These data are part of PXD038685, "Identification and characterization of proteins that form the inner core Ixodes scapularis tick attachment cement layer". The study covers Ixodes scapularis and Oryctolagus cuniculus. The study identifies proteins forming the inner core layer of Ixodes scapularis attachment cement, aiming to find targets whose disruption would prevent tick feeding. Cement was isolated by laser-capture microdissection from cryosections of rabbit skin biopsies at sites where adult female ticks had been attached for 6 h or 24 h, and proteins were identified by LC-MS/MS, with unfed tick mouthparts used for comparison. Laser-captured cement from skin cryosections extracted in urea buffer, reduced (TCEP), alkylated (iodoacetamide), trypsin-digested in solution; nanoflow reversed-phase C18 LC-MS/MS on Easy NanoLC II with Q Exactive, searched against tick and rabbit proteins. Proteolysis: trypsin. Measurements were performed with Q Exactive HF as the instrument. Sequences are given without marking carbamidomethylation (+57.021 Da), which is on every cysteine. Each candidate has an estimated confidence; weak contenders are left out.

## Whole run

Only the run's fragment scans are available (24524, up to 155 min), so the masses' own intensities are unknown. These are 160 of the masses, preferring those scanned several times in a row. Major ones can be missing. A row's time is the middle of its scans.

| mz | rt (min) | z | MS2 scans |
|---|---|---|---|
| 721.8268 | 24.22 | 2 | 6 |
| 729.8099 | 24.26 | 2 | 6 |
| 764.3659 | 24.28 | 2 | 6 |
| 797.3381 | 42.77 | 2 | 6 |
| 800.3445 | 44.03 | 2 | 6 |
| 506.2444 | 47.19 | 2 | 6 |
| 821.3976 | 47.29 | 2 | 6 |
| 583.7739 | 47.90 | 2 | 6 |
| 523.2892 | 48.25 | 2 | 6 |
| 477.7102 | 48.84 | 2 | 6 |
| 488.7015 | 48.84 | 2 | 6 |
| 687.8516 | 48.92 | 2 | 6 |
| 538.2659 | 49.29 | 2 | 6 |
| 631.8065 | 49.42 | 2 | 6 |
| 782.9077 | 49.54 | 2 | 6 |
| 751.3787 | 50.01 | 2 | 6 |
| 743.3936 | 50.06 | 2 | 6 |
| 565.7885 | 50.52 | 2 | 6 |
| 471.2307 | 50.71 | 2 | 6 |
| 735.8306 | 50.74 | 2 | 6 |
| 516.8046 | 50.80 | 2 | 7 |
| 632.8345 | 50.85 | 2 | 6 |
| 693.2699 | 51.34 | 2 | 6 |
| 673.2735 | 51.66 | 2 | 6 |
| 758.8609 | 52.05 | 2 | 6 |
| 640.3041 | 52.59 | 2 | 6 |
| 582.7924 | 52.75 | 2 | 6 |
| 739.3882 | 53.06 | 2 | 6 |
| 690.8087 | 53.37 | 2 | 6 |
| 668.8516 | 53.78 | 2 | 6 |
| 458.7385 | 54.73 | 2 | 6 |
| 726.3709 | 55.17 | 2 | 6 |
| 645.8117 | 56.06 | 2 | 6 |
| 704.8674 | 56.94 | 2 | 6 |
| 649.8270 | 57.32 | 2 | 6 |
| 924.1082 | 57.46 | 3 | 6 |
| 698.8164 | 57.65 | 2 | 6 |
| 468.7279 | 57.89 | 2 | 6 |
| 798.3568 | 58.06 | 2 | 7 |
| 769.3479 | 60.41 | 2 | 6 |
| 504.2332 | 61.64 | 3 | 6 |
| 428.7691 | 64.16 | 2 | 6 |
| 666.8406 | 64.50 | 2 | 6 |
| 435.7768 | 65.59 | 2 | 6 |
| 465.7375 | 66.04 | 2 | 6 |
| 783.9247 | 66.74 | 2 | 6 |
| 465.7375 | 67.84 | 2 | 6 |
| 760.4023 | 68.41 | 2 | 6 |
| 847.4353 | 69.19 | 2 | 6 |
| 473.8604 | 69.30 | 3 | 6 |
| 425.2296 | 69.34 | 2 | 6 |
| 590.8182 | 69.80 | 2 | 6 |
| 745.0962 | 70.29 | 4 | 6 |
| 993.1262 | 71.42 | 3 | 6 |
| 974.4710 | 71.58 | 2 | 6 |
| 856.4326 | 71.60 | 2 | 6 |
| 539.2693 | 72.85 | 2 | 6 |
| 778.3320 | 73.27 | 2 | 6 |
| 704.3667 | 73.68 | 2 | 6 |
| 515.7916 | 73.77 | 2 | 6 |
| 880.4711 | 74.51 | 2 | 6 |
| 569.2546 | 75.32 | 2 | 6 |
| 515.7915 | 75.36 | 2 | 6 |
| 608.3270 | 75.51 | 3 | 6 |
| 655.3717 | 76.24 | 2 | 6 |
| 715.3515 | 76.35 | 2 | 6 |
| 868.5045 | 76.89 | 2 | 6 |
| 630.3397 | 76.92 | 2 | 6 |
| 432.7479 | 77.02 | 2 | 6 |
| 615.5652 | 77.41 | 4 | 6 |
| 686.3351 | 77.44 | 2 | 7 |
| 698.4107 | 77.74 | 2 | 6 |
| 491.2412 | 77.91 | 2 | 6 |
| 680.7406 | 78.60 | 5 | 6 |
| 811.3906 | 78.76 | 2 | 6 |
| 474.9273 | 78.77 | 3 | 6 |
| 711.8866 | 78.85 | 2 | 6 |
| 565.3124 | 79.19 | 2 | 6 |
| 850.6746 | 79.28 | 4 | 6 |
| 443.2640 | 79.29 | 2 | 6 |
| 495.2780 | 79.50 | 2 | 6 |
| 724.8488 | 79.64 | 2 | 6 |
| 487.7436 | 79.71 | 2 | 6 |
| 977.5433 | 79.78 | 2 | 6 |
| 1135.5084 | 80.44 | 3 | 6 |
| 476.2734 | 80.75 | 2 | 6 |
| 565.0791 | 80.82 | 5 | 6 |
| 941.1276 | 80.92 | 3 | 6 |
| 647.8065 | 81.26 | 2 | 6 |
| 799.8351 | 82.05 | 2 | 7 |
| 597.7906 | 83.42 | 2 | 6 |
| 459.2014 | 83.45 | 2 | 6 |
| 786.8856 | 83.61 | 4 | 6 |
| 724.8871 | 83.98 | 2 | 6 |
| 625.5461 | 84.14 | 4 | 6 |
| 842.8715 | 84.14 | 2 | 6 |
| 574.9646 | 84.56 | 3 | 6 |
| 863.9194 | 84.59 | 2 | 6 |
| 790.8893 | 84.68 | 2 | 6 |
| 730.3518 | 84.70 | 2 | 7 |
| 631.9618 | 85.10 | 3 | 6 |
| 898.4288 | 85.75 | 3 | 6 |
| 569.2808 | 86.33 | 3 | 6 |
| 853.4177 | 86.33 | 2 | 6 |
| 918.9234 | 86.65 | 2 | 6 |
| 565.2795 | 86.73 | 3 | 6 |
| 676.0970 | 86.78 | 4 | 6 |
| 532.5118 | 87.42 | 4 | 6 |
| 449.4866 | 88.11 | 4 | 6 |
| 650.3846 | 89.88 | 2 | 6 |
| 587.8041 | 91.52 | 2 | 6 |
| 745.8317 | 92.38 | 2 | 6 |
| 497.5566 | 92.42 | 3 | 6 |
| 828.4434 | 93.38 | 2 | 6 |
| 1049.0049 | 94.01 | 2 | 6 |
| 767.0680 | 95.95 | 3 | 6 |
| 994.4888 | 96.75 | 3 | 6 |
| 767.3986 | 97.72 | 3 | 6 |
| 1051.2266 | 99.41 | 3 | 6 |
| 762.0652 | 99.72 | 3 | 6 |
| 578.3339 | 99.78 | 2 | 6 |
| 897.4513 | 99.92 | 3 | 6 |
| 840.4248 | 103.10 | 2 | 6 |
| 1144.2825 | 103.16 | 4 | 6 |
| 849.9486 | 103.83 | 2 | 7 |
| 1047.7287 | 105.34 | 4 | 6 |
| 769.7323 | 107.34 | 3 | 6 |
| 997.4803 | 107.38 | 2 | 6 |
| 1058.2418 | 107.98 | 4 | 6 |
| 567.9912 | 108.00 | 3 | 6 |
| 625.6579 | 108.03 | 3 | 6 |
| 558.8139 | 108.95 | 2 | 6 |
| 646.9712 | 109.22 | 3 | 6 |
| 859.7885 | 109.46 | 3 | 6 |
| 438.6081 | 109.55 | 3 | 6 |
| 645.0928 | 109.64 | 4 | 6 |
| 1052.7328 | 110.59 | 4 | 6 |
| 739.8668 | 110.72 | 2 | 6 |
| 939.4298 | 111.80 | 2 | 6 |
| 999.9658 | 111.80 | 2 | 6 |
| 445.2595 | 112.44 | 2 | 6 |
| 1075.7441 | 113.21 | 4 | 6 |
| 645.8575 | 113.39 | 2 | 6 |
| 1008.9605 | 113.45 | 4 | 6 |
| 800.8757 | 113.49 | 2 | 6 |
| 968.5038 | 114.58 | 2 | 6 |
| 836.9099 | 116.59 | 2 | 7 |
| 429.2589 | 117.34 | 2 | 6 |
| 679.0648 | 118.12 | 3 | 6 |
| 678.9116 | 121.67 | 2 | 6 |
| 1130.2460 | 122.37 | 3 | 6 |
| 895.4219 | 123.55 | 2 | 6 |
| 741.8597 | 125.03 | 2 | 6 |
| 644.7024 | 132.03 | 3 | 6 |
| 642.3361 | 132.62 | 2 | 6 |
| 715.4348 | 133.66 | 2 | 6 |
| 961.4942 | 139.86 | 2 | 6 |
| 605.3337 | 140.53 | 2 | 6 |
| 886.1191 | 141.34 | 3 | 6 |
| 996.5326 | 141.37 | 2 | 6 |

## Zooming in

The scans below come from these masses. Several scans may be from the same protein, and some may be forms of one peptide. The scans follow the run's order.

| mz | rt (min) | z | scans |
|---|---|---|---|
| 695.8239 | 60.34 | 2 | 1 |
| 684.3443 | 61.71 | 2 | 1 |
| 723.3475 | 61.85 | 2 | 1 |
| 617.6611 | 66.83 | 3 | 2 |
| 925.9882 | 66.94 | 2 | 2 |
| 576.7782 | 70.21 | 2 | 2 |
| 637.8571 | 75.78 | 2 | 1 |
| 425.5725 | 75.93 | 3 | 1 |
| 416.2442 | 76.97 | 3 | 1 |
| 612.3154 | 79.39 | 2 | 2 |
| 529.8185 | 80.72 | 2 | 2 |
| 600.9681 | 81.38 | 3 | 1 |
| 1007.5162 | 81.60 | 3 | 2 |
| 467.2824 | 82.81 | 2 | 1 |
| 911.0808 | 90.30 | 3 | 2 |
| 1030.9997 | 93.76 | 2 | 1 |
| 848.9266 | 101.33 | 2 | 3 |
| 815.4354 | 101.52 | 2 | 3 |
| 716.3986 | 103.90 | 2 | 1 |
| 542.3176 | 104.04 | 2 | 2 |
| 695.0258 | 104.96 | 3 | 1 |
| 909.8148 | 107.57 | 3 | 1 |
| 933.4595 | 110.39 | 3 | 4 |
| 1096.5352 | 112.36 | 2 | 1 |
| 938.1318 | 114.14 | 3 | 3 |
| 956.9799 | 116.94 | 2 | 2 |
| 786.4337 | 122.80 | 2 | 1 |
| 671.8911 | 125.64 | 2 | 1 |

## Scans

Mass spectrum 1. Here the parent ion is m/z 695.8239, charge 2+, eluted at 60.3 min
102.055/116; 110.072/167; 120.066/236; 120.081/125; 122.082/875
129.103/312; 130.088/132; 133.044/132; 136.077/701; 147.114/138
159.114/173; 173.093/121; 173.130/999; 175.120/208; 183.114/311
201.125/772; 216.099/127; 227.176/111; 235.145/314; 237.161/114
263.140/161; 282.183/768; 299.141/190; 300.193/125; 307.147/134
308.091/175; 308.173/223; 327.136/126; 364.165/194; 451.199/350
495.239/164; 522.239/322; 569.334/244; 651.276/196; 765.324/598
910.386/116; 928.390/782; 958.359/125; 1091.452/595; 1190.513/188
Fragment matches: 147.114 y1; 307.147 y2; 364.165 y3; 451.199 y4; 522.239 y5; 651.276 y6; 765.324 y7; 928.390 y8; 1091.452 y9; 1190.513 y10; 201.125 b2; 300.193 b3; 129.103 y1-18; 130.088 y1-17; 910.386 y8-18; 183.114 b2-18; 282.183 b3-18; 173.130 a2; 216.099 int(ASG); 235.145 int(VY-28); 263.140 int(VY); 299.141 int(YY-28); 327.136 int(YY); 102.055 immonium E; 133.044 immonium C(cam); 136.077 immonium Y
Proposed peptide: ISVYYNEASGCK
Reliability: 99%

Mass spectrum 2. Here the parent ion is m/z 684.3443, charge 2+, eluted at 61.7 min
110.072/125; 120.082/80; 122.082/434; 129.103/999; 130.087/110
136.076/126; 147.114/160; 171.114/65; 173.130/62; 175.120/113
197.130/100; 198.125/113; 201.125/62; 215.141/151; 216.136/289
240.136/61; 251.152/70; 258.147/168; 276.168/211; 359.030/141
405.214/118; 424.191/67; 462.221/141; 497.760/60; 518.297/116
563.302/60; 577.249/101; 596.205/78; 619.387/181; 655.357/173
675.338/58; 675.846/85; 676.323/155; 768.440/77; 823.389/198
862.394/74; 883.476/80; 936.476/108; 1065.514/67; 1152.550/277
Fragment matches: 147.114 y1; 462.221 y4; 577.249 y5; 676.323 y6; 823.389 y7; 936.476 y8; 1065.514 y9; 1152.550 y10; 216.136 b2; 129.103 y1-18; 130.087 y1-17; 258.147 y2-18; 198.125 b2-18; 675.338 prec-18^2+; 120.082 immonium F; 675.846 prec-18^2+ isotope
Proposed peptide: SKSELFVDADEK
Reliability: 99%

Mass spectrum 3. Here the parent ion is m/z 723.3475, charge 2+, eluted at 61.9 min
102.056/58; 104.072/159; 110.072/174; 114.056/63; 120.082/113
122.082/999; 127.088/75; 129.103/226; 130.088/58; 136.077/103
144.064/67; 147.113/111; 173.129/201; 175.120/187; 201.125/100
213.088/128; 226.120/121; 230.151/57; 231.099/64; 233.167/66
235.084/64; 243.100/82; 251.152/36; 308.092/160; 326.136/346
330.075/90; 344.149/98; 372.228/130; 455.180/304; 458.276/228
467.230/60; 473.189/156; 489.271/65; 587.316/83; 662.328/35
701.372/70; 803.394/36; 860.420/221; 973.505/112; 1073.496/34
Fragment matches: none made
Proposed peptide: no confident match

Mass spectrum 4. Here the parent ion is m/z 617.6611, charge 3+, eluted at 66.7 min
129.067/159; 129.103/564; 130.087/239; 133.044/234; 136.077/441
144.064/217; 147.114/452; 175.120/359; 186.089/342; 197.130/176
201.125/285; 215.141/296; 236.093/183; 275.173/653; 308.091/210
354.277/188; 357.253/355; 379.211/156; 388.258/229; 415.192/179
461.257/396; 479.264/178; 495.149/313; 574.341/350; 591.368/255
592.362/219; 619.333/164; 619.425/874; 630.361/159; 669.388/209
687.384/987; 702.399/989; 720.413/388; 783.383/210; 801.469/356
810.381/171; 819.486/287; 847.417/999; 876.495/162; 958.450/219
Fragment matches: 147.114 y1; 275.173 y3; 388.258 y4; 630.361 y6; 687.384 y7; 847.417 y8; 479.264 b4; 720.413 b6; 819.486 b7; 876.495 b8; 129.103 y1-18; 130.087 y1-17; 201.125 y2-17; 958.450 y9-17; 461.257 b4-18; 574.341 b5-18; 702.399 b6-18; 801.469 b7-18; 215.141 a2; 129.067 int(GA); 186.089 int(GQ); 379.211 int(HIQ); 133.044 immonium C(cam)
Proposed peptide: EIVHIQVGQCGNQIGAK
Reliability: 99%

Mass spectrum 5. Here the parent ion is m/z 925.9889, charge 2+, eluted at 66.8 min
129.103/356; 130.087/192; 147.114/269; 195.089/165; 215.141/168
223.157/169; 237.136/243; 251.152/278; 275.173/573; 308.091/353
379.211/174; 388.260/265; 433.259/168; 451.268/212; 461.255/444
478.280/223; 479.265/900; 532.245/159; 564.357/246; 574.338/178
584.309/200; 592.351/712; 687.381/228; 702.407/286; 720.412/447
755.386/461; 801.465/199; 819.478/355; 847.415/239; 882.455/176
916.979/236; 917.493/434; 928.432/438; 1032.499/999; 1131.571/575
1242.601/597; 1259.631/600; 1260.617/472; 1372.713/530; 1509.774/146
The same neutral mass as scan 4, at another charge and at about the same time. The peaks in common include scan 4's b4, b6, b7, y1, y3, y4, y7 and y8.
Fragment matches: 147.114 y1; 275.173 y3; 388.260 y4; 687.381 y7; 847.415 y8; 1032.499 y10; 1131.571 y11; 1259.631 y12; 1372.713 y13; 1509.774 y14; 755.386 y14^2+; 479.265 b4; 592.351 b5; 720.412 b6; 819.478 b7; 129.103 y1-18; 130.087 y1-17; 1242.601 y12-17; 461.255 b4-18; 574.338 b5-18; 702.407 b6-18; 801.465 b7-18; 215.141 a2; 451.268 a4; 564.357 a5; 916.979 prec-18^2+; 223.157 int(HI-28); 237.136 int(VH); 251.152 int(HI); 379.211 int(HIQ); 478.280 int(VHIQ)
Proposed peptide: EIVHIQVGQCGNQIGAK
Reliability: 99%

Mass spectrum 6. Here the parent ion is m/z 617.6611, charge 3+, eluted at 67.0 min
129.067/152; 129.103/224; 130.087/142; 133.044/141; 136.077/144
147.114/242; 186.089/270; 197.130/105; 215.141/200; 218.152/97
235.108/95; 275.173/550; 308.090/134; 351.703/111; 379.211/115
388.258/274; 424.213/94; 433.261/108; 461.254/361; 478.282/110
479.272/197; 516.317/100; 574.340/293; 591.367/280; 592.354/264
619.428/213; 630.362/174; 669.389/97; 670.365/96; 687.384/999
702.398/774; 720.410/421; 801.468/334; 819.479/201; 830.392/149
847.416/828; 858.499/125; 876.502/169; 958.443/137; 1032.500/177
The same precursor as scan 4 and at about the same time. The peaks in common include scan 4's b7, b8, y1, y3, y4, y6, y7 and y8.
Fragment matches: 147.114 y1; 218.152 y2; 275.173 y3; 388.258 y4; 516.317 y5; 630.362 y6; 687.384 y7; 847.416 y8; 424.213 y8^2+; 1032.500 y10; 592.354 b5; 720.410 b6; 819.479 b7; 876.502 b8; 129.103 y1-18; 130.087 y1-17; 830.392 y8-17; 958.443 y9-17; 461.254 b4-18; 574.340 b5-18; 702.398 b6-18; 351.703 b6-18^2+; 801.468 b7-18; 215.141 a2; 129.067 int(GA); 186.089 int(GQ); 379.211 int(HIQ); 478.282 int(VHIQ); 133.044 immonium C(cam)
Proposed peptide: EIVHIQVGQCGNQIGAK
Reliability: 99%

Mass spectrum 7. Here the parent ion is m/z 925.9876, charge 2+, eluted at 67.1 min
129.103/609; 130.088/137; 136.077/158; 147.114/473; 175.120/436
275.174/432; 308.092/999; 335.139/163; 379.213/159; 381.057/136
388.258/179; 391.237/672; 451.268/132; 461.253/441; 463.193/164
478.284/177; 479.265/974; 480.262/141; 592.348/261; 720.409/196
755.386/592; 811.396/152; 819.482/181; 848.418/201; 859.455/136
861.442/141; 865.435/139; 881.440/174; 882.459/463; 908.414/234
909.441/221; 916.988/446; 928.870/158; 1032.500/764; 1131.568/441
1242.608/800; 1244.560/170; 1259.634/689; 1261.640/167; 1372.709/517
Same neutral mass as scan 4, in a different charge state and at about the same time. The peaks in common include that scan's b4, b6, b7, y1, y3 and y4.
Fragment matches: 147.114 y1; 275.174 y3; 388.258 y4; 1032.500 y10; 1131.568 y11; 1259.634 y12; 1372.709 y13; 755.386 y14^2+; 479.265 b4; 592.348 b5; 720.409 b6; 819.482 b7; 129.103 y1-18; 130.088 y1-17; 1242.608 y12-17; 461.253 b4-18; 451.268 a4; 916.988 prec-18^2+; 379.213 int(HIQ); 478.284 int(VHIQ)
Proposed peptide: EIVHIQVGQCGNQIGAK
Reliability: 99%

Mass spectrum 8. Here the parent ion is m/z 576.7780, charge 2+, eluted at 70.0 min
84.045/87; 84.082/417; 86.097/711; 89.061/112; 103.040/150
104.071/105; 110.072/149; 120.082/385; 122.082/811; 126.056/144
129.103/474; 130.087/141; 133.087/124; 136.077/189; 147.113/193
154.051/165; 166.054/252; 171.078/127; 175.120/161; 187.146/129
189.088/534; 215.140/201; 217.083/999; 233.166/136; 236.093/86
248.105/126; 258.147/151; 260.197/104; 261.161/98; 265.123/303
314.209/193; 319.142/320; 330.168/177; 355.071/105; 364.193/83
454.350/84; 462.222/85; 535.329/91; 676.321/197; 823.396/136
Compared with scan 2, the neutral mass is about 215.13 Da lighter. The peaks in common include scan 2's y1, y4, y6 and y7.
Fragment matches: 147.113 y1; 462.222 y4; 676.321 y6; 823.396 y7; 217.083 b2; 330.168 b3; 129.103 y1-18; 130.087 y1-17; 258.147 y2-18; 189.088 a2; 233.166 int(LF-28); 261.161 int(LF); 84.045 immonium E-18; 84.082 immonium K-17; 86.097 immonium L/I; 120.082 immonium F
Proposed peptide: SELFVDADEK
Reliability: 99%

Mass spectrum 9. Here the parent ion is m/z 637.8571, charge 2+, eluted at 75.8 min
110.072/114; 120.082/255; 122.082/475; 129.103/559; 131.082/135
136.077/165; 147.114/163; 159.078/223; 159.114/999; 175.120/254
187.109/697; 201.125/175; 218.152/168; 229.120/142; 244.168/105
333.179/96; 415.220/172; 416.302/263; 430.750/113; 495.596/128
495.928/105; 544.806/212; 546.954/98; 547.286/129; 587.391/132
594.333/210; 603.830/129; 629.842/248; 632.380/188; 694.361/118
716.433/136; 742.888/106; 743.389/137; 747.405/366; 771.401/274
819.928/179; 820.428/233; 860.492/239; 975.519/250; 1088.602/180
Fragment matches: 147.114 y1; 416.302 y3; 632.380 y5; 747.405 y6; 860.492 y7; 430.750 y7^2+; 975.519 y8; 1088.602 y9; 544.806 y9^2+; 187.109 b2; 415.220 b4; 129.103 y1-18; 159.114 a2; 201.125 int(LD-28); 229.120 int(LD)
Proposed peptide: SVLDIDTDLRK
Reliability: 99%

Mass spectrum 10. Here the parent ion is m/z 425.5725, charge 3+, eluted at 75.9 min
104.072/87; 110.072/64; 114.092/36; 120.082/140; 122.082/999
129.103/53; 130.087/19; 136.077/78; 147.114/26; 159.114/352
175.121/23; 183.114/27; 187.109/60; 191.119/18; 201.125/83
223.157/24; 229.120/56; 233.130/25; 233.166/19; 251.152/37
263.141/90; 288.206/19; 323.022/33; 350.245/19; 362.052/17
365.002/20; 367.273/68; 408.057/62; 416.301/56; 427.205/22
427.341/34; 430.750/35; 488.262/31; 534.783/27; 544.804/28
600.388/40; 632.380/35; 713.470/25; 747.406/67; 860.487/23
The same neutral mass as scan 9, in a different charge state and at about the same time. The peaks in common include that scan's b2, y1, y3, y5, y6, y7, y7^2+ and y9^2+.
Fragment matches: 147.114 y1; 416.301 y3; 632.380 y5; 747.406 y6; 860.487 y7; 430.750 y7^2+; 488.262 y8^2+; 544.804 y9^2+; 187.109 b2; 129.103 y1-18; 130.087 y1-17; 159.114 a2
Proposed peptide: SVLDIDTDLRK
Reliability: 99%

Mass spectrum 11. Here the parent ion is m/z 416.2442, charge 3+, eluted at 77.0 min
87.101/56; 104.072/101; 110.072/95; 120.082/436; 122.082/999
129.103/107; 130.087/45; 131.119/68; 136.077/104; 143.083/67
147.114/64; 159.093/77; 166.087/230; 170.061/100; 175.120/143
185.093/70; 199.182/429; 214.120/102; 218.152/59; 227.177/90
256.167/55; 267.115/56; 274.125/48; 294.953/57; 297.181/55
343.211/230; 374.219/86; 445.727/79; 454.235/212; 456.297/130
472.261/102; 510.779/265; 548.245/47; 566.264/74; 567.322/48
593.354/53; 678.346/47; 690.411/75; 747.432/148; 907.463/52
Fragment matches: 175.120 y1; 343.211 y3; 456.297 y4; 593.354 y5; 297.181 y5^2+; 690.411 y6; 747.432 y7; 374.219 y7^2+; 907.463 y8; 454.235 y8^2+; 510.779 y9^2+; 567.322 y10^2+; 227.177 b2; 199.182 a2; 274.125 int(LC); 110.072 immonium H
Proposed peptide: LLLCGPHLPAR
Reliability: 99%

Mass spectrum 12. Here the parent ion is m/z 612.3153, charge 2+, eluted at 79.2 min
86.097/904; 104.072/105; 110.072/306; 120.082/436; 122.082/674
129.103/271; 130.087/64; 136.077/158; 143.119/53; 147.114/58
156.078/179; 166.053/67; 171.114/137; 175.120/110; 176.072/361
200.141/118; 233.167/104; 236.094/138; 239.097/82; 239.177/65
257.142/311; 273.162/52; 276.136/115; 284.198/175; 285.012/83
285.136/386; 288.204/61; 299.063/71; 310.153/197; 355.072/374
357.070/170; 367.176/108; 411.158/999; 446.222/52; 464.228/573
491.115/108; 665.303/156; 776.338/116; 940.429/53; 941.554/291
Fragment matches: 156.078 y1; 310.153 y3; 367.176 y4; 464.228 y5; 665.303 y7; 940.429 y9; 171.114 b2; 284.198 b3; 776.338 y8-17; 143.119 a2; 86.097 immonium L/I; 110.072 immonium H; 120.082 immonium F
Proposed peptide: LGLFQSNPGPGH
Reliability: 99%

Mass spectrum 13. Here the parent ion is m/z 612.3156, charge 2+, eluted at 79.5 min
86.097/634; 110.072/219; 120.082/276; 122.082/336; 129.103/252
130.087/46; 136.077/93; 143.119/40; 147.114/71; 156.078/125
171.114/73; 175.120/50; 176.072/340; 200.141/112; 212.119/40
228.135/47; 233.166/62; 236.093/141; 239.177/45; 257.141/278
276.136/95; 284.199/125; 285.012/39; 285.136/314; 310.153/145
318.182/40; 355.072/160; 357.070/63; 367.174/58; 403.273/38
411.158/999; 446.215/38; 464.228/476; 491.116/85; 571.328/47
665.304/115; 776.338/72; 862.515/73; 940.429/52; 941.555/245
Same precursor as scan 12 and at about the same time. The peaks in common include scan 12's b2, b3, y1, y3, y4, y5, y7 and y9.
Fragment matches: 156.078 y1; 310.153 y3; 367.174 y4; 464.228 y5; 665.304 y7; 940.429 y9; 171.114 b2; 284.199 b3; 776.338 y8-17; 143.119 a2; 318.182 int(GLF); 86.097 immonium L/I; 110.072 immonium H; 120.082 immonium F
Proposed peptide: LGLFQSNPGPGH
Reliability: 99%

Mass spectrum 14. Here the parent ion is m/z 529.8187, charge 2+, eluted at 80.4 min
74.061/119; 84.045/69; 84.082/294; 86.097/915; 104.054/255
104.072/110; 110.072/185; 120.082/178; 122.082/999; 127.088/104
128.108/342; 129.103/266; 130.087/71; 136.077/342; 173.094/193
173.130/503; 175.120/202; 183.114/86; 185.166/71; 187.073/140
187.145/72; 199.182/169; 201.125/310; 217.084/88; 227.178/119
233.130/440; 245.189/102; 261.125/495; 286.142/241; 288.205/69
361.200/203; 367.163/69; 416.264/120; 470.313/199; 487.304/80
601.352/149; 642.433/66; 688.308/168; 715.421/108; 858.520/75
Fragment matches: 175.120 y1; 288.205 y2; 416.264 y3; 642.433 y5; 201.125 b2; 183.114 b2-18; 173.130 a2; 74.061 immonium T; 84.045 immonium Q-17; 86.097 immonium L/I
Proposed peptide: VTDTLIQLR
Reliability: 99%

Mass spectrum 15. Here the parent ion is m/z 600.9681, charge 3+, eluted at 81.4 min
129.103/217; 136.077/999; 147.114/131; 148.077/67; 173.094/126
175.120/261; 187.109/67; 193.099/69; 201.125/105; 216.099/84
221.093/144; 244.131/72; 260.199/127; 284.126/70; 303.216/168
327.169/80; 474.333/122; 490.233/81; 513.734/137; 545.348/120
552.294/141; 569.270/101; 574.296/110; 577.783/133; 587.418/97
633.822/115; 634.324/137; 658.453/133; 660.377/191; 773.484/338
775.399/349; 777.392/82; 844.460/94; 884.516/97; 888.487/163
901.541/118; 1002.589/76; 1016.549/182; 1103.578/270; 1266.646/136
Fragment matches: 175.120 y1; 303.216 y2; 545.348 y4; 660.377 y5; 775.399 y6; 888.487 y7; 1016.549 y9; 1103.578 y10; 552.294 y10^2+; 1266.646 y11; 633.822 y11^2+; 221.093 b2; 193.099 a2; 201.125 int(SL); 216.099 int(SGA); 136.077 immonium Y; 634.324 y11^2+ isotope
Proposed peptide: YGNSLYSGAIDDIEKR
Reliability: 99%
Probably mixed in: EATQDALTILK (2+, m/z 601.84): 147.114 y1; 260.199 y2; 474.333 y4; 587.418 y5; 658.453 y6; 773.484 y7; 901.541 y8; 1002.589 y9

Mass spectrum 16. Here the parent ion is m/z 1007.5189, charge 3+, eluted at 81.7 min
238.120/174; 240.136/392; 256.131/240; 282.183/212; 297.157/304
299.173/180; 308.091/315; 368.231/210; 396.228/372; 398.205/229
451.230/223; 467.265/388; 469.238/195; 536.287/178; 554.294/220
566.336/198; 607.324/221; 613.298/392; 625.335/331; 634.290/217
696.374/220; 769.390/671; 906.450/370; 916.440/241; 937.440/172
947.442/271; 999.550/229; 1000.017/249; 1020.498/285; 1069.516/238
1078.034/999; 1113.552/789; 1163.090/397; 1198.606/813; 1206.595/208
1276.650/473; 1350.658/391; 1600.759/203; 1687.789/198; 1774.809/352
Fragment matches: none made
Proposed peptide: no reliable match

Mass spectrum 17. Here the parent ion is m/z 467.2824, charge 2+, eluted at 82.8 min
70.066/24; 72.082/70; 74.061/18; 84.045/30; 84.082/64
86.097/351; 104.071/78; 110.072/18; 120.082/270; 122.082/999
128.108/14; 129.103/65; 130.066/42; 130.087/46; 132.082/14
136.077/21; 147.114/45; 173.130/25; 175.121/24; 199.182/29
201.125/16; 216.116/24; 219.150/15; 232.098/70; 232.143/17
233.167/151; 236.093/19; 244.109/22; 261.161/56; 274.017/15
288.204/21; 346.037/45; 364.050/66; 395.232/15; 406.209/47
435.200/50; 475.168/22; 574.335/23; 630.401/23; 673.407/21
Fragment matches: 175.121 y1; 288.204 y2; 574.335 y4; 673.407 y5; 261.161 b2; 233.167 a2; 72.082 immonium V; 86.097 immonium L/I; 120.082 immonium F
Proposed peptide: LFVDK[Carbamyl]LR
Reliability: 40%

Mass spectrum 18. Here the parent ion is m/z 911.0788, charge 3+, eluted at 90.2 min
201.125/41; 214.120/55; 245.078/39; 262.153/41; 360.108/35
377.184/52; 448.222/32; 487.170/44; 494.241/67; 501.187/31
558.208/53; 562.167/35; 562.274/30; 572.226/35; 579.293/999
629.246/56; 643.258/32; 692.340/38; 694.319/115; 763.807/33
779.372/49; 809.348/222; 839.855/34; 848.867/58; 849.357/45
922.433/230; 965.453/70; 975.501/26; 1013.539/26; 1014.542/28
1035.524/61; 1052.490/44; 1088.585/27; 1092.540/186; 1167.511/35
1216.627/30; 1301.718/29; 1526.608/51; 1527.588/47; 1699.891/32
Fragment matches: 262.153 y2; 579.293 y5; 694.319 y6; 809.348 y7; 922.433 y8; 1035.524 y9; 1092.540 y10; 494.241 b4; 692.340 b6; 779.372 b7; 965.453 b8; 1052.490 b9; 1167.511 b10; 1526.608 b13; 763.807 b13^2+; 848.867 b15^2+; 839.855 b15-18^2+; 245.078 int(DE); 360.108 int(DDE)
Proposed peptide: SSYRPTSWSDDEDLGLLDDPGYSR
Reliability: 99%

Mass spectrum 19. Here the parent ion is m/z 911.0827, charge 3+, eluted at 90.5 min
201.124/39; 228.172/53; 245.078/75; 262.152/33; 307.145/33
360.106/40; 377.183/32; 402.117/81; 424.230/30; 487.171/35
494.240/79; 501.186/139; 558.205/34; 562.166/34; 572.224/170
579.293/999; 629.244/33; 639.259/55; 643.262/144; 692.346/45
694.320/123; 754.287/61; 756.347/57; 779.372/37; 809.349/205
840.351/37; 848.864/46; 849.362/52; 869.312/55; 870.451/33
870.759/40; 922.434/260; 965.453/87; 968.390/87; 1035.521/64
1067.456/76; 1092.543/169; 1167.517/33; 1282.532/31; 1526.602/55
Same precursor as scan 18 and at about the same time. Shared peaks include that scan's b15^2+, y2, y5, y6, y7, y8, y9 and y10.
Fragment matches: 262.152 y2; 579.293 y5; 694.320 y6; 809.349 y7; 922.434 y8; 1035.521 y9; 1092.543 y10; 494.240 b4; 692.346 b6; 779.372 b7; 965.453 b8; 1167.517 b10; 1282.532 b11; 1526.602 b13; 848.864 b15^2+; 840.351 b15-17^2+; 245.078 int(DE); 360.106 int(DDE); 849.362 b15^2+ isotope
Proposed peptide: SSYRPTSWSDDEDLGLLDDPGYSR
Reliability: 99%

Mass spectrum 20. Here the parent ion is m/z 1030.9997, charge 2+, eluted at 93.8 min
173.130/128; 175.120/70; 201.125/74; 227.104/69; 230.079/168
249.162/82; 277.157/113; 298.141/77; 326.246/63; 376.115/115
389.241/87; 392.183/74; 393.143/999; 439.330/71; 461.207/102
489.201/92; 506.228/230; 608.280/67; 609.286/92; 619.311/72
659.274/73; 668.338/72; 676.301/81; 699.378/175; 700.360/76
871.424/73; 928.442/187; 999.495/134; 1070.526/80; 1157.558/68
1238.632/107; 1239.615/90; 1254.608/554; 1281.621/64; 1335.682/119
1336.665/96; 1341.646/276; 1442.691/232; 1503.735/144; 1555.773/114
Fragment matches: 389.241 y3; 699.378 y5; 871.424 y7; 928.442 y8; 999.495 y9; 1070.526 y10; 1157.558 y11; 1254.608 y12; 1341.646 y13; 1442.691 y14; 1555.773 y15; 230.079 b2; 393.143 b3; 506.228 b4; 619.311 b5; 376.115 b3-17; 489.201 b4-17; 249.162 int(YL-28); 277.157 int(YL); 392.183 int(DYL)
Proposed peptide: NDYLLTSPSAAGGDFYLEK
Reliability: 99%

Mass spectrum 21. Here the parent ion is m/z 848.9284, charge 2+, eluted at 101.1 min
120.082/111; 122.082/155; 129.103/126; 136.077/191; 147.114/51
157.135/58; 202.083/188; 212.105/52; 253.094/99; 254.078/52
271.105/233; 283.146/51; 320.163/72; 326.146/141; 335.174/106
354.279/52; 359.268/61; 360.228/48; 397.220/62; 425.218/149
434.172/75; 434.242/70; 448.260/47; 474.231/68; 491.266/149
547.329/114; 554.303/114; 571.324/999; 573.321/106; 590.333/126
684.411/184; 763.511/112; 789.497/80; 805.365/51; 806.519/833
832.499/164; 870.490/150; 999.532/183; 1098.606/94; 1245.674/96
Fragment matches: 147.114 y1; 360.228 y3; 571.324 y5; 684.411 y6; 870.490 y7; 999.532 y8; 1098.606 y9; 1245.674 y10; 202.083 b2; 129.103 y1-18; 554.303 y5-17; 491.266 y8-18^2+; 271.105 b3-18; 434.172 b4-18; 212.105 int(PN); 326.146 int(PNN); 425.218 int(PNNV); 120.082 immonium F; 136.077 immonium Y
Proposed peptide: NSSYFVEWIPNNVK
Reliability: 99%

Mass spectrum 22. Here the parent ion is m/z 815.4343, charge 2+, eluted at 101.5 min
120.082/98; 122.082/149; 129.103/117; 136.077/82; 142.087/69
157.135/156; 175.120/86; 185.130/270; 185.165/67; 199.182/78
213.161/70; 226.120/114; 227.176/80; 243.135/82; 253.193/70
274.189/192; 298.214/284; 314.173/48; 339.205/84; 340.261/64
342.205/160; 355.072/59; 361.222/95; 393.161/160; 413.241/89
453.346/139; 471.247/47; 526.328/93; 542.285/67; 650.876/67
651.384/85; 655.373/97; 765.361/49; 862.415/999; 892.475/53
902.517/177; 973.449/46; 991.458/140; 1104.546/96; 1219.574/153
Fragment matches: 175.120 y1; 274.189 y2; 361.222 y3; 765.361 y7; 862.415 y8; 991.458 y9; 1104.546 y10; 1219.574 y11; 185.130 b2; 298.214 b3; 526.328 b5; 973.449 y9-18; 157.135 a2; 199.182 int(IL-28); 227.176 int(IL); 243.135 int(LE); 340.261 int(ILL); 342.205 int(LLD); 471.247 int(LDLE)
Proposed peptide: AILLDLEPGTMDSVR
Reliability: 99%

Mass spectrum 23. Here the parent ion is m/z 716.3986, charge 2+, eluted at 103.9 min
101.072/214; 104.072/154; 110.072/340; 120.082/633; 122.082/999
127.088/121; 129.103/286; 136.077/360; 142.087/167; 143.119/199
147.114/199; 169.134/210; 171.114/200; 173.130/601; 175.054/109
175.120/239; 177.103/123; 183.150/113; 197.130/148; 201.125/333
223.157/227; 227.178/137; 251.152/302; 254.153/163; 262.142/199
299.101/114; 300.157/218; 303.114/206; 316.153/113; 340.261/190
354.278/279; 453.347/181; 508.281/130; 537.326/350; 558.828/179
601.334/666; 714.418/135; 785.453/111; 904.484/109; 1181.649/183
Fragment matches: 147.114 y1; 262.142 y2; 508.281 y4; 558.828 y9^2+; 201.125 b2; 316.153 b3; 129.103 y1-18; 173.130 a2; 101.072 immonium Q; 120.082 immonium F
Proposed peptide: SLDPVQK[Carbamyl]LFVDK
Reliability: 40%

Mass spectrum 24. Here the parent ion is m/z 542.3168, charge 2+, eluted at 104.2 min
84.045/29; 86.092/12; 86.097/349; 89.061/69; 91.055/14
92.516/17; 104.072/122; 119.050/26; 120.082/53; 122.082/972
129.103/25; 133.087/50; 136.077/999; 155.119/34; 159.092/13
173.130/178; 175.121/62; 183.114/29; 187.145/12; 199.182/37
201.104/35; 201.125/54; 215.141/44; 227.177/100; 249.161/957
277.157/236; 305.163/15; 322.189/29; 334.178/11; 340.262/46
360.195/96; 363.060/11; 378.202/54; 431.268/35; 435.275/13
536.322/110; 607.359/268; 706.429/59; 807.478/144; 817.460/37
Fragment matches: 175.121 y1; 322.189 y2; 435.275 y3; 536.322 y4; 607.359 y5; 706.429 y6; 807.478 y7; 277.157 b2; 378.202 b3; 305.163 y2-17; 360.195 b3-18; 249.161 a2; 173.130 int(TV-28); 183.114 int(TV-18); 187.145 int(LT-28); 201.125 int(TV); 215.141 int(LT); 86.097 immonium L/I; 120.082 immonium F; 136.077 immonium Y
Proposed peptide: YLTVATIFR
Reliability: 99%

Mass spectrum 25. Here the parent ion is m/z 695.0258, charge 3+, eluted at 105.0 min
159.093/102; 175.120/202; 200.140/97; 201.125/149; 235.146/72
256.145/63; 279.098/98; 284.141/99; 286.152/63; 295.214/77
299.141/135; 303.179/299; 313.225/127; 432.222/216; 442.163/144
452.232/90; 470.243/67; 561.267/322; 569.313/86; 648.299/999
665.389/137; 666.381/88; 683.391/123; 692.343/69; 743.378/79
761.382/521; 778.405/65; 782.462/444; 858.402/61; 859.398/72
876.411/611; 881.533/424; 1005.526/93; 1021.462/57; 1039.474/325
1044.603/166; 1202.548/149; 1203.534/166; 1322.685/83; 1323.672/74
Fragment matches: 175.120 y1; 303.179 y2; 432.222 y3; 561.267 y4; 648.299 y5; 761.382 y6; 876.411 y7; 1039.474 y8; 1202.548 y9; 200.140 b2; 313.225 b3; 683.391 b6; 782.462 b7; 881.533 b8; 1044.603 b9; 1322.685 b11; 286.152 y2-17; 743.378 y6-18; 858.402 y7-18; 1021.462 y8-18; 295.214 b3-18; 201.125 int(LS); 256.145 int(PW-28); 279.098 int(YD); 284.141 int(PW); 442.163 int(YYD); 470.243 int(PWSV); 569.313 int(PWSVV); 159.093 immonium W
Proposed peptide: KALPWSVVYYDLSEEQR
Reliability: 99%

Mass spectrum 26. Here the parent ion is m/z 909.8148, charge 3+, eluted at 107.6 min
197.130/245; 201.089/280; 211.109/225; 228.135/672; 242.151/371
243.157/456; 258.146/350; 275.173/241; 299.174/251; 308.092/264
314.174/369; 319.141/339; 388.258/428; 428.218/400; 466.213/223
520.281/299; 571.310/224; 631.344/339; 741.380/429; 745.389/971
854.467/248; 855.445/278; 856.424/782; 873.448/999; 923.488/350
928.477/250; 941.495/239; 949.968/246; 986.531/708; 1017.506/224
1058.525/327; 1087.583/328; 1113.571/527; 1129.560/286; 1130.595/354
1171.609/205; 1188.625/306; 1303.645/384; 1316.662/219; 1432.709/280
Fragment matches: 275.173 y2; 388.258 y3; 631.344 y5; 745.389 y6; 873.448 y7; 986.531 y8; 1087.583 y9; 1188.625 y10; 1303.645 y11; 1432.709 y12; 228.135 b2; 299.174 b3; 428.218 b4; 741.380 b7; 854.467 b8; 941.495 b9; 258.146 y2-17; 855.445 y7-18; 856.424 y7-17; 1171.609 y10-17; 928.477 y16-18^2+; 211.109 b2-17; 923.488 b9-18; 201.089 int(AE); 242.151 int(LQ); 314.174 int(AEI)
Proposed peptide: VQAEIAELSLQLEDTTLQNNELQK
Reliability: 99%

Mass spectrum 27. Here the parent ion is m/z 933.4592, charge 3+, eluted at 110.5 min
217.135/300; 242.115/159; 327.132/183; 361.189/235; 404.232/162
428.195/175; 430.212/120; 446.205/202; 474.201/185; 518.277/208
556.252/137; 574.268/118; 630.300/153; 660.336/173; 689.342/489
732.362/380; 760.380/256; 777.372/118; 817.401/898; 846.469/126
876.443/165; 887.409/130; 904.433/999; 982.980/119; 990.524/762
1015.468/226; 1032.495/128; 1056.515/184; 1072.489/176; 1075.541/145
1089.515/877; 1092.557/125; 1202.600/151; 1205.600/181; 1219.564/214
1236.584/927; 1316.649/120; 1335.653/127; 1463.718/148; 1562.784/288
Fragment matches: 404.232 y3; 518.277 y4; 689.342 y6; 760.380 y7; 817.401 y8; 904.433 y9; 1032.495 y10; 1089.515 y11; 1236.584 y12; 1335.653 y13; 982.980 y18^2+; 1056.515 y19^2+; 1205.600 y22^2+; 242.115 b3; 446.205 b5; 574.268 b6; 990.524 b9; 1202.600 b11; 1316.649 b12; 1463.718 b13; 732.362 b13^2+; 1562.784 b14; 887.409 y9-17; 1015.468 y10-17; 1072.489 y11-17; 1219.564 y12-17; 428.195 b5-18; 556.252 b6-18; 327.132 int(PDN); 361.189 int(NFV); 430.212 int(PFGQ); 474.201 int(PDNF)
Proposed peptide: SGPFGQLFRPDNFVFGQSGAGNNWAK
Reliability: 50%
Also possible: SGPFGQIFRPDNFVFGQSGAGNNWAK (prob. 50%)

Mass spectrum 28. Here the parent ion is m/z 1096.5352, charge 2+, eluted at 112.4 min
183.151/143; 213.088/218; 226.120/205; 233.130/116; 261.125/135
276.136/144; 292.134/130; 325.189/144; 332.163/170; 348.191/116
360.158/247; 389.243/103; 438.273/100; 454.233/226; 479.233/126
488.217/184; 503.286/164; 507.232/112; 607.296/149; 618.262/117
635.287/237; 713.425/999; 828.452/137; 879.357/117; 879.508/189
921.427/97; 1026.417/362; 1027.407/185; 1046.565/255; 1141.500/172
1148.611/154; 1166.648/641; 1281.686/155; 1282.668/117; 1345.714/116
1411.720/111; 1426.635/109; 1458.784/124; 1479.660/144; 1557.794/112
Fragment matches: 389.243 y3; 503.286 y4; 713.425 y6; 828.452 y7; 1166.648 y10; 1281.686 y11; 1557.794 y13; 360.158 b3; 507.232 b4; 635.287 b5; 1479.660 b12; 618.262 b5-17; 332.163 a3; 479.233 a4; 607.296 a5; 213.088 int(PD); 226.120 int(PQ); 276.136 int(FQ); 325.189 int(PIN); 438.273 int(PINL); 454.233 int(DPQL); 488.217 int(PDFQ)
Proposed peptide: FPDFQFEDPQLDPINLEK
Reliability: 99%

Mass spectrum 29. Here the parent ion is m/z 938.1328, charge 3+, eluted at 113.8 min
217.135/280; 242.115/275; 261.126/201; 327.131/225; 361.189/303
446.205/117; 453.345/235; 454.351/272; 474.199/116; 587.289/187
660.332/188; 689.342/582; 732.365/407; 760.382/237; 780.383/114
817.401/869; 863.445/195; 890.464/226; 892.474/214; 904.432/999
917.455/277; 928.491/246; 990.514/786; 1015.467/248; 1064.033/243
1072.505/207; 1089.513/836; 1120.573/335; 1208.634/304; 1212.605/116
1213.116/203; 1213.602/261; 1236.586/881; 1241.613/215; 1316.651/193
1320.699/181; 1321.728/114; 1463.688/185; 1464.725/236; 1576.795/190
Fragment matches: 689.342 y6; 760.382 y7; 817.401 y8; 904.432 y9; 1089.513 y11; 1236.586 y12; 1212.605 y22^2+; 242.115 b3; 446.205 b5; 990.514 b9; 1316.651 b12; 732.365 b13^2+; 1576.795 b14; 1015.467 y10-17; 1072.505 y11-17; 780.383 b14-17^2+; 327.131 int(PDN); 474.199 int(PDNF); 587.289 int(PDNFI); 1213.116 y22^2+ isotope
Proposed peptide: SGPFGQLFRPDNFIFGQSGAGNNWAK
Reliability: 90%

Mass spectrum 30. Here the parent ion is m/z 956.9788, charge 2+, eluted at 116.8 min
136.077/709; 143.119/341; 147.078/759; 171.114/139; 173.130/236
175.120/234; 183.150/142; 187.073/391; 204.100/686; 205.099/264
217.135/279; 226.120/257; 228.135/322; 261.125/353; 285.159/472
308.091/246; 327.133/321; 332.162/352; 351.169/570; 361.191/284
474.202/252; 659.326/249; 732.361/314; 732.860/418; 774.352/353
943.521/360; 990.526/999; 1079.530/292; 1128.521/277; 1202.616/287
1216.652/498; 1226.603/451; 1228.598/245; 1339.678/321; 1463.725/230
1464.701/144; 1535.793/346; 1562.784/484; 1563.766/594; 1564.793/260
Fragment matches: 147.078 y1; 204.100 y2; 351.169 y3; 1079.530 y9; 1226.603 y10; 1339.678 y11; 990.526 b9; 1202.616 b11; 1463.725 b13; 732.361 b13^2+; 1562.784 b14; 187.073 y2-17; 327.133 int(PDN); 361.191 int(NFV); 474.202 int(PDNF); 732.860 b13^2+ isotope
Proposed peptide: SGPFGQLFRPDNFVFGQ
Reliability: 85%
Also possible: SGPFGQIFRPDNFVFGQ (prob. 15%)

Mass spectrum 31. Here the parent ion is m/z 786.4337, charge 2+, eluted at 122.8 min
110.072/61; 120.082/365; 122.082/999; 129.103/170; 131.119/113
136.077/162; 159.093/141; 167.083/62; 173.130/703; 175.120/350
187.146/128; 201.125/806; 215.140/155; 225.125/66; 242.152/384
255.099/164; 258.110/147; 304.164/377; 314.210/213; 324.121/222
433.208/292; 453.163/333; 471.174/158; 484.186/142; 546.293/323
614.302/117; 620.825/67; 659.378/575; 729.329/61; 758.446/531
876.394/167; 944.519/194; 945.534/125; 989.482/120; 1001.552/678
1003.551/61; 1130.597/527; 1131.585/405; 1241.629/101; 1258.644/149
Fragment matches: 175.120 y1; 304.164 y2; 433.208 y3; 546.293 y4; 659.378 y5; 758.446 y6; 944.519 y7; 1001.552 y8; 1130.597 y9; 1258.644 y10; 201.125 b2; 314.210 b3; 1241.629 y10-17; 620.825 y10-18^2+; 173.130 a2; 242.152 int(LQ); 258.110 int(QE); 159.093 immonium W
Proposed peptide: SLLQEGWVLLEER
Reliability: 99%

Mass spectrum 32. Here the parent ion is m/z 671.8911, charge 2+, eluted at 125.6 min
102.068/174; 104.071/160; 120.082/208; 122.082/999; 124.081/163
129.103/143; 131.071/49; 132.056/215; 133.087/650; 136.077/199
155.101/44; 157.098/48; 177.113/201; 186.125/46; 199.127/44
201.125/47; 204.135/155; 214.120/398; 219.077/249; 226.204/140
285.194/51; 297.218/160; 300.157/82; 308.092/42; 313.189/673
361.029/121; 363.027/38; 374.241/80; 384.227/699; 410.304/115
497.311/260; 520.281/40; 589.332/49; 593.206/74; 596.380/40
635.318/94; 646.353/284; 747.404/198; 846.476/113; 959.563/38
Fragment matches: 204.135 y2; 374.241 y4; 589.332 y7; 646.353 y8; 747.404 y9; 846.476 y10; 959.563 y11; 214.120 b2; 313.189 b3; 384.227 b4; 497.311 b5; 596.380 b6; 129.103 y1-18; 186.125 a2; 285.194 a3; 201.125 int(VT)
Proposed peptide: [Carbamyl]-GLVALVTGGASGLGK
Reliability: 90%

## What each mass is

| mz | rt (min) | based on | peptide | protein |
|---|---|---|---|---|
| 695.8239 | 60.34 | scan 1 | ISVYYNEASGCK | a variant or close relative of Tubulin beta chain (B7PA95) |
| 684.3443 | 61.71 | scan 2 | SKSELFVDADEK | ATP synthase-coupling factor 6, mitochondrial (B7PRH9) |
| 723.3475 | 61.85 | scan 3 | no label | - |
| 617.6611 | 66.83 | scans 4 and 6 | EIVHIQVGQCGNQIGAK | a variant or close relative of Tubulin beta chain (B7PA95) |
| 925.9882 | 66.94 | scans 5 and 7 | EIVHIQVGQCGNQIGAK | a variant or close relative of Tubulin beta chain (B7PA95) |
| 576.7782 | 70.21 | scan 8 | SELFVDADEK | ATP synthase-coupling factor 6, mitochondrial (B7PRH9) |
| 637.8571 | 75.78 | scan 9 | SVLDIDTDLRK | Paramyosin (B7QNK8) |
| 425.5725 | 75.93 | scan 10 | SVLDIDTDLRK | Paramyosin (B7QNK8) |
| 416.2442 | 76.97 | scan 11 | LLLCGPHLPAR | Putative conserved secreted protein (A0A4D5RK52) |
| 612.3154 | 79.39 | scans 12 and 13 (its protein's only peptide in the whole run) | LGLFQSNPGPGH | Cytochrome C oxidase subunit VIc (Q4PM34) (rests on one peptide) |
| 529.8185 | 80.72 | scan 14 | VTDTLIQLR | Putative conserved secreted protein (A0A4D5RK52) |
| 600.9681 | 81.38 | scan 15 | YGNSLYSGAIDDIEKR | Paramyosin (B7QNK8) |
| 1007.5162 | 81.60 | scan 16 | no label | - |
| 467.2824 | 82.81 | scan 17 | LFVDK[Carbamyl]LR (only a guess) | ATP synthase-coupling factor 6, mitochondrial (B7PRH9), if the peptide is right |
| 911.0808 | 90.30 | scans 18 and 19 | SSYRPTSWSDDEDLGLLDDPGYSR | Paramyosin (B7QNK8) |
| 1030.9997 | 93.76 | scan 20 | NDYLLTSPSAAGGDFYLEK | Paramyosin (B7QNK8) |
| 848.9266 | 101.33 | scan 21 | NSSYFVEWIPNNVK | Tubulin beta chain (B7PA95) |
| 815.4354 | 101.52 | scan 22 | AILLDLEPGTMDSVR | Tubulin beta chain (B7PA95) |
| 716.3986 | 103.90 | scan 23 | SLDPVQK[Carbamyl]LFVDK (only a guess) | ATP synthase-coupling factor 6, mitochondrial (B7PRH9), if the peptide is right |
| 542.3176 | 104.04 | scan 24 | YLTVATIFR | Tubulin beta chain (B7PA95) |
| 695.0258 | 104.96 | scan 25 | KALPWSVVYYDLSEEQR | Putative conserved secreted protein (A0A4D5RK52) |
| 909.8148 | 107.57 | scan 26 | VQAEIAELSLQLEDTTLQNNELQK | Paramyosin (B7QNK8) |
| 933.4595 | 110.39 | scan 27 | SGPFGQLFRPDNFVFGQSGAGNNWAK (I or L uncertain) | a variant or close relative of Tubulin beta chain (B7PA95) |
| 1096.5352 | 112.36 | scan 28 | FPDFQFEDPQLDPINLEK | ATP synthase-coupling factor 6, mitochondrial (B7PRH9) |
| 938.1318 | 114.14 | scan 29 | SGPFGQLFRPDNFIFGQSGAGNNWAK | Tubulin beta chain (B7PA95) |
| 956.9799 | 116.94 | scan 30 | SGPFGQLFRPDNFVFGQ | a variant or close relative of Tubulin beta chain (B7PA95) |
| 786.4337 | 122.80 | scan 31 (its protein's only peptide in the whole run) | SLLQEGWVLLEER | Staphylococcal nuclease domain-containing protein 1 (B7QIP4) (rests on one peptide) |
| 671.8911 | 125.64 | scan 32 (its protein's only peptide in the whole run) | [Carbamyl]-GLVALVTGGASGLGK | 3-hydroxyacyl-CoA dehydrogenase type-2 (A0A4D5RJ86) (rests on one peptide) |

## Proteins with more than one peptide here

- Scans 1, 4, 5, 6, 7, 21, 22, 24, 27, 29 and 30: 8 peptides of Tubulin beta chain (8026892, B7PA95) or of its close relatives.
- Scans 2, 8 and 28: 3 peptides of ATP synthase-coupling factor 6, mitochondrial (8030291, B7PRH9). These scans cover residues 53-64 and 91-108 of its 109 residues. Scans 17 and 23 may belong here too.
- Scans 9, 10, 15, 18, 19, 20 and 26: 5 peptides of Paramyosin (IscW_ISCW015113, B7QNK8). These scans cover residues 20-35, 99-109, 121-144, 154-172 and 205-228 of its 330 residues.
- Scans 11, 14 and 25: 3 peptides of Putative conserved secreted protein (A0A4D5RK52). These scans cover residues 178-188 and 228-253 of its 405 residues.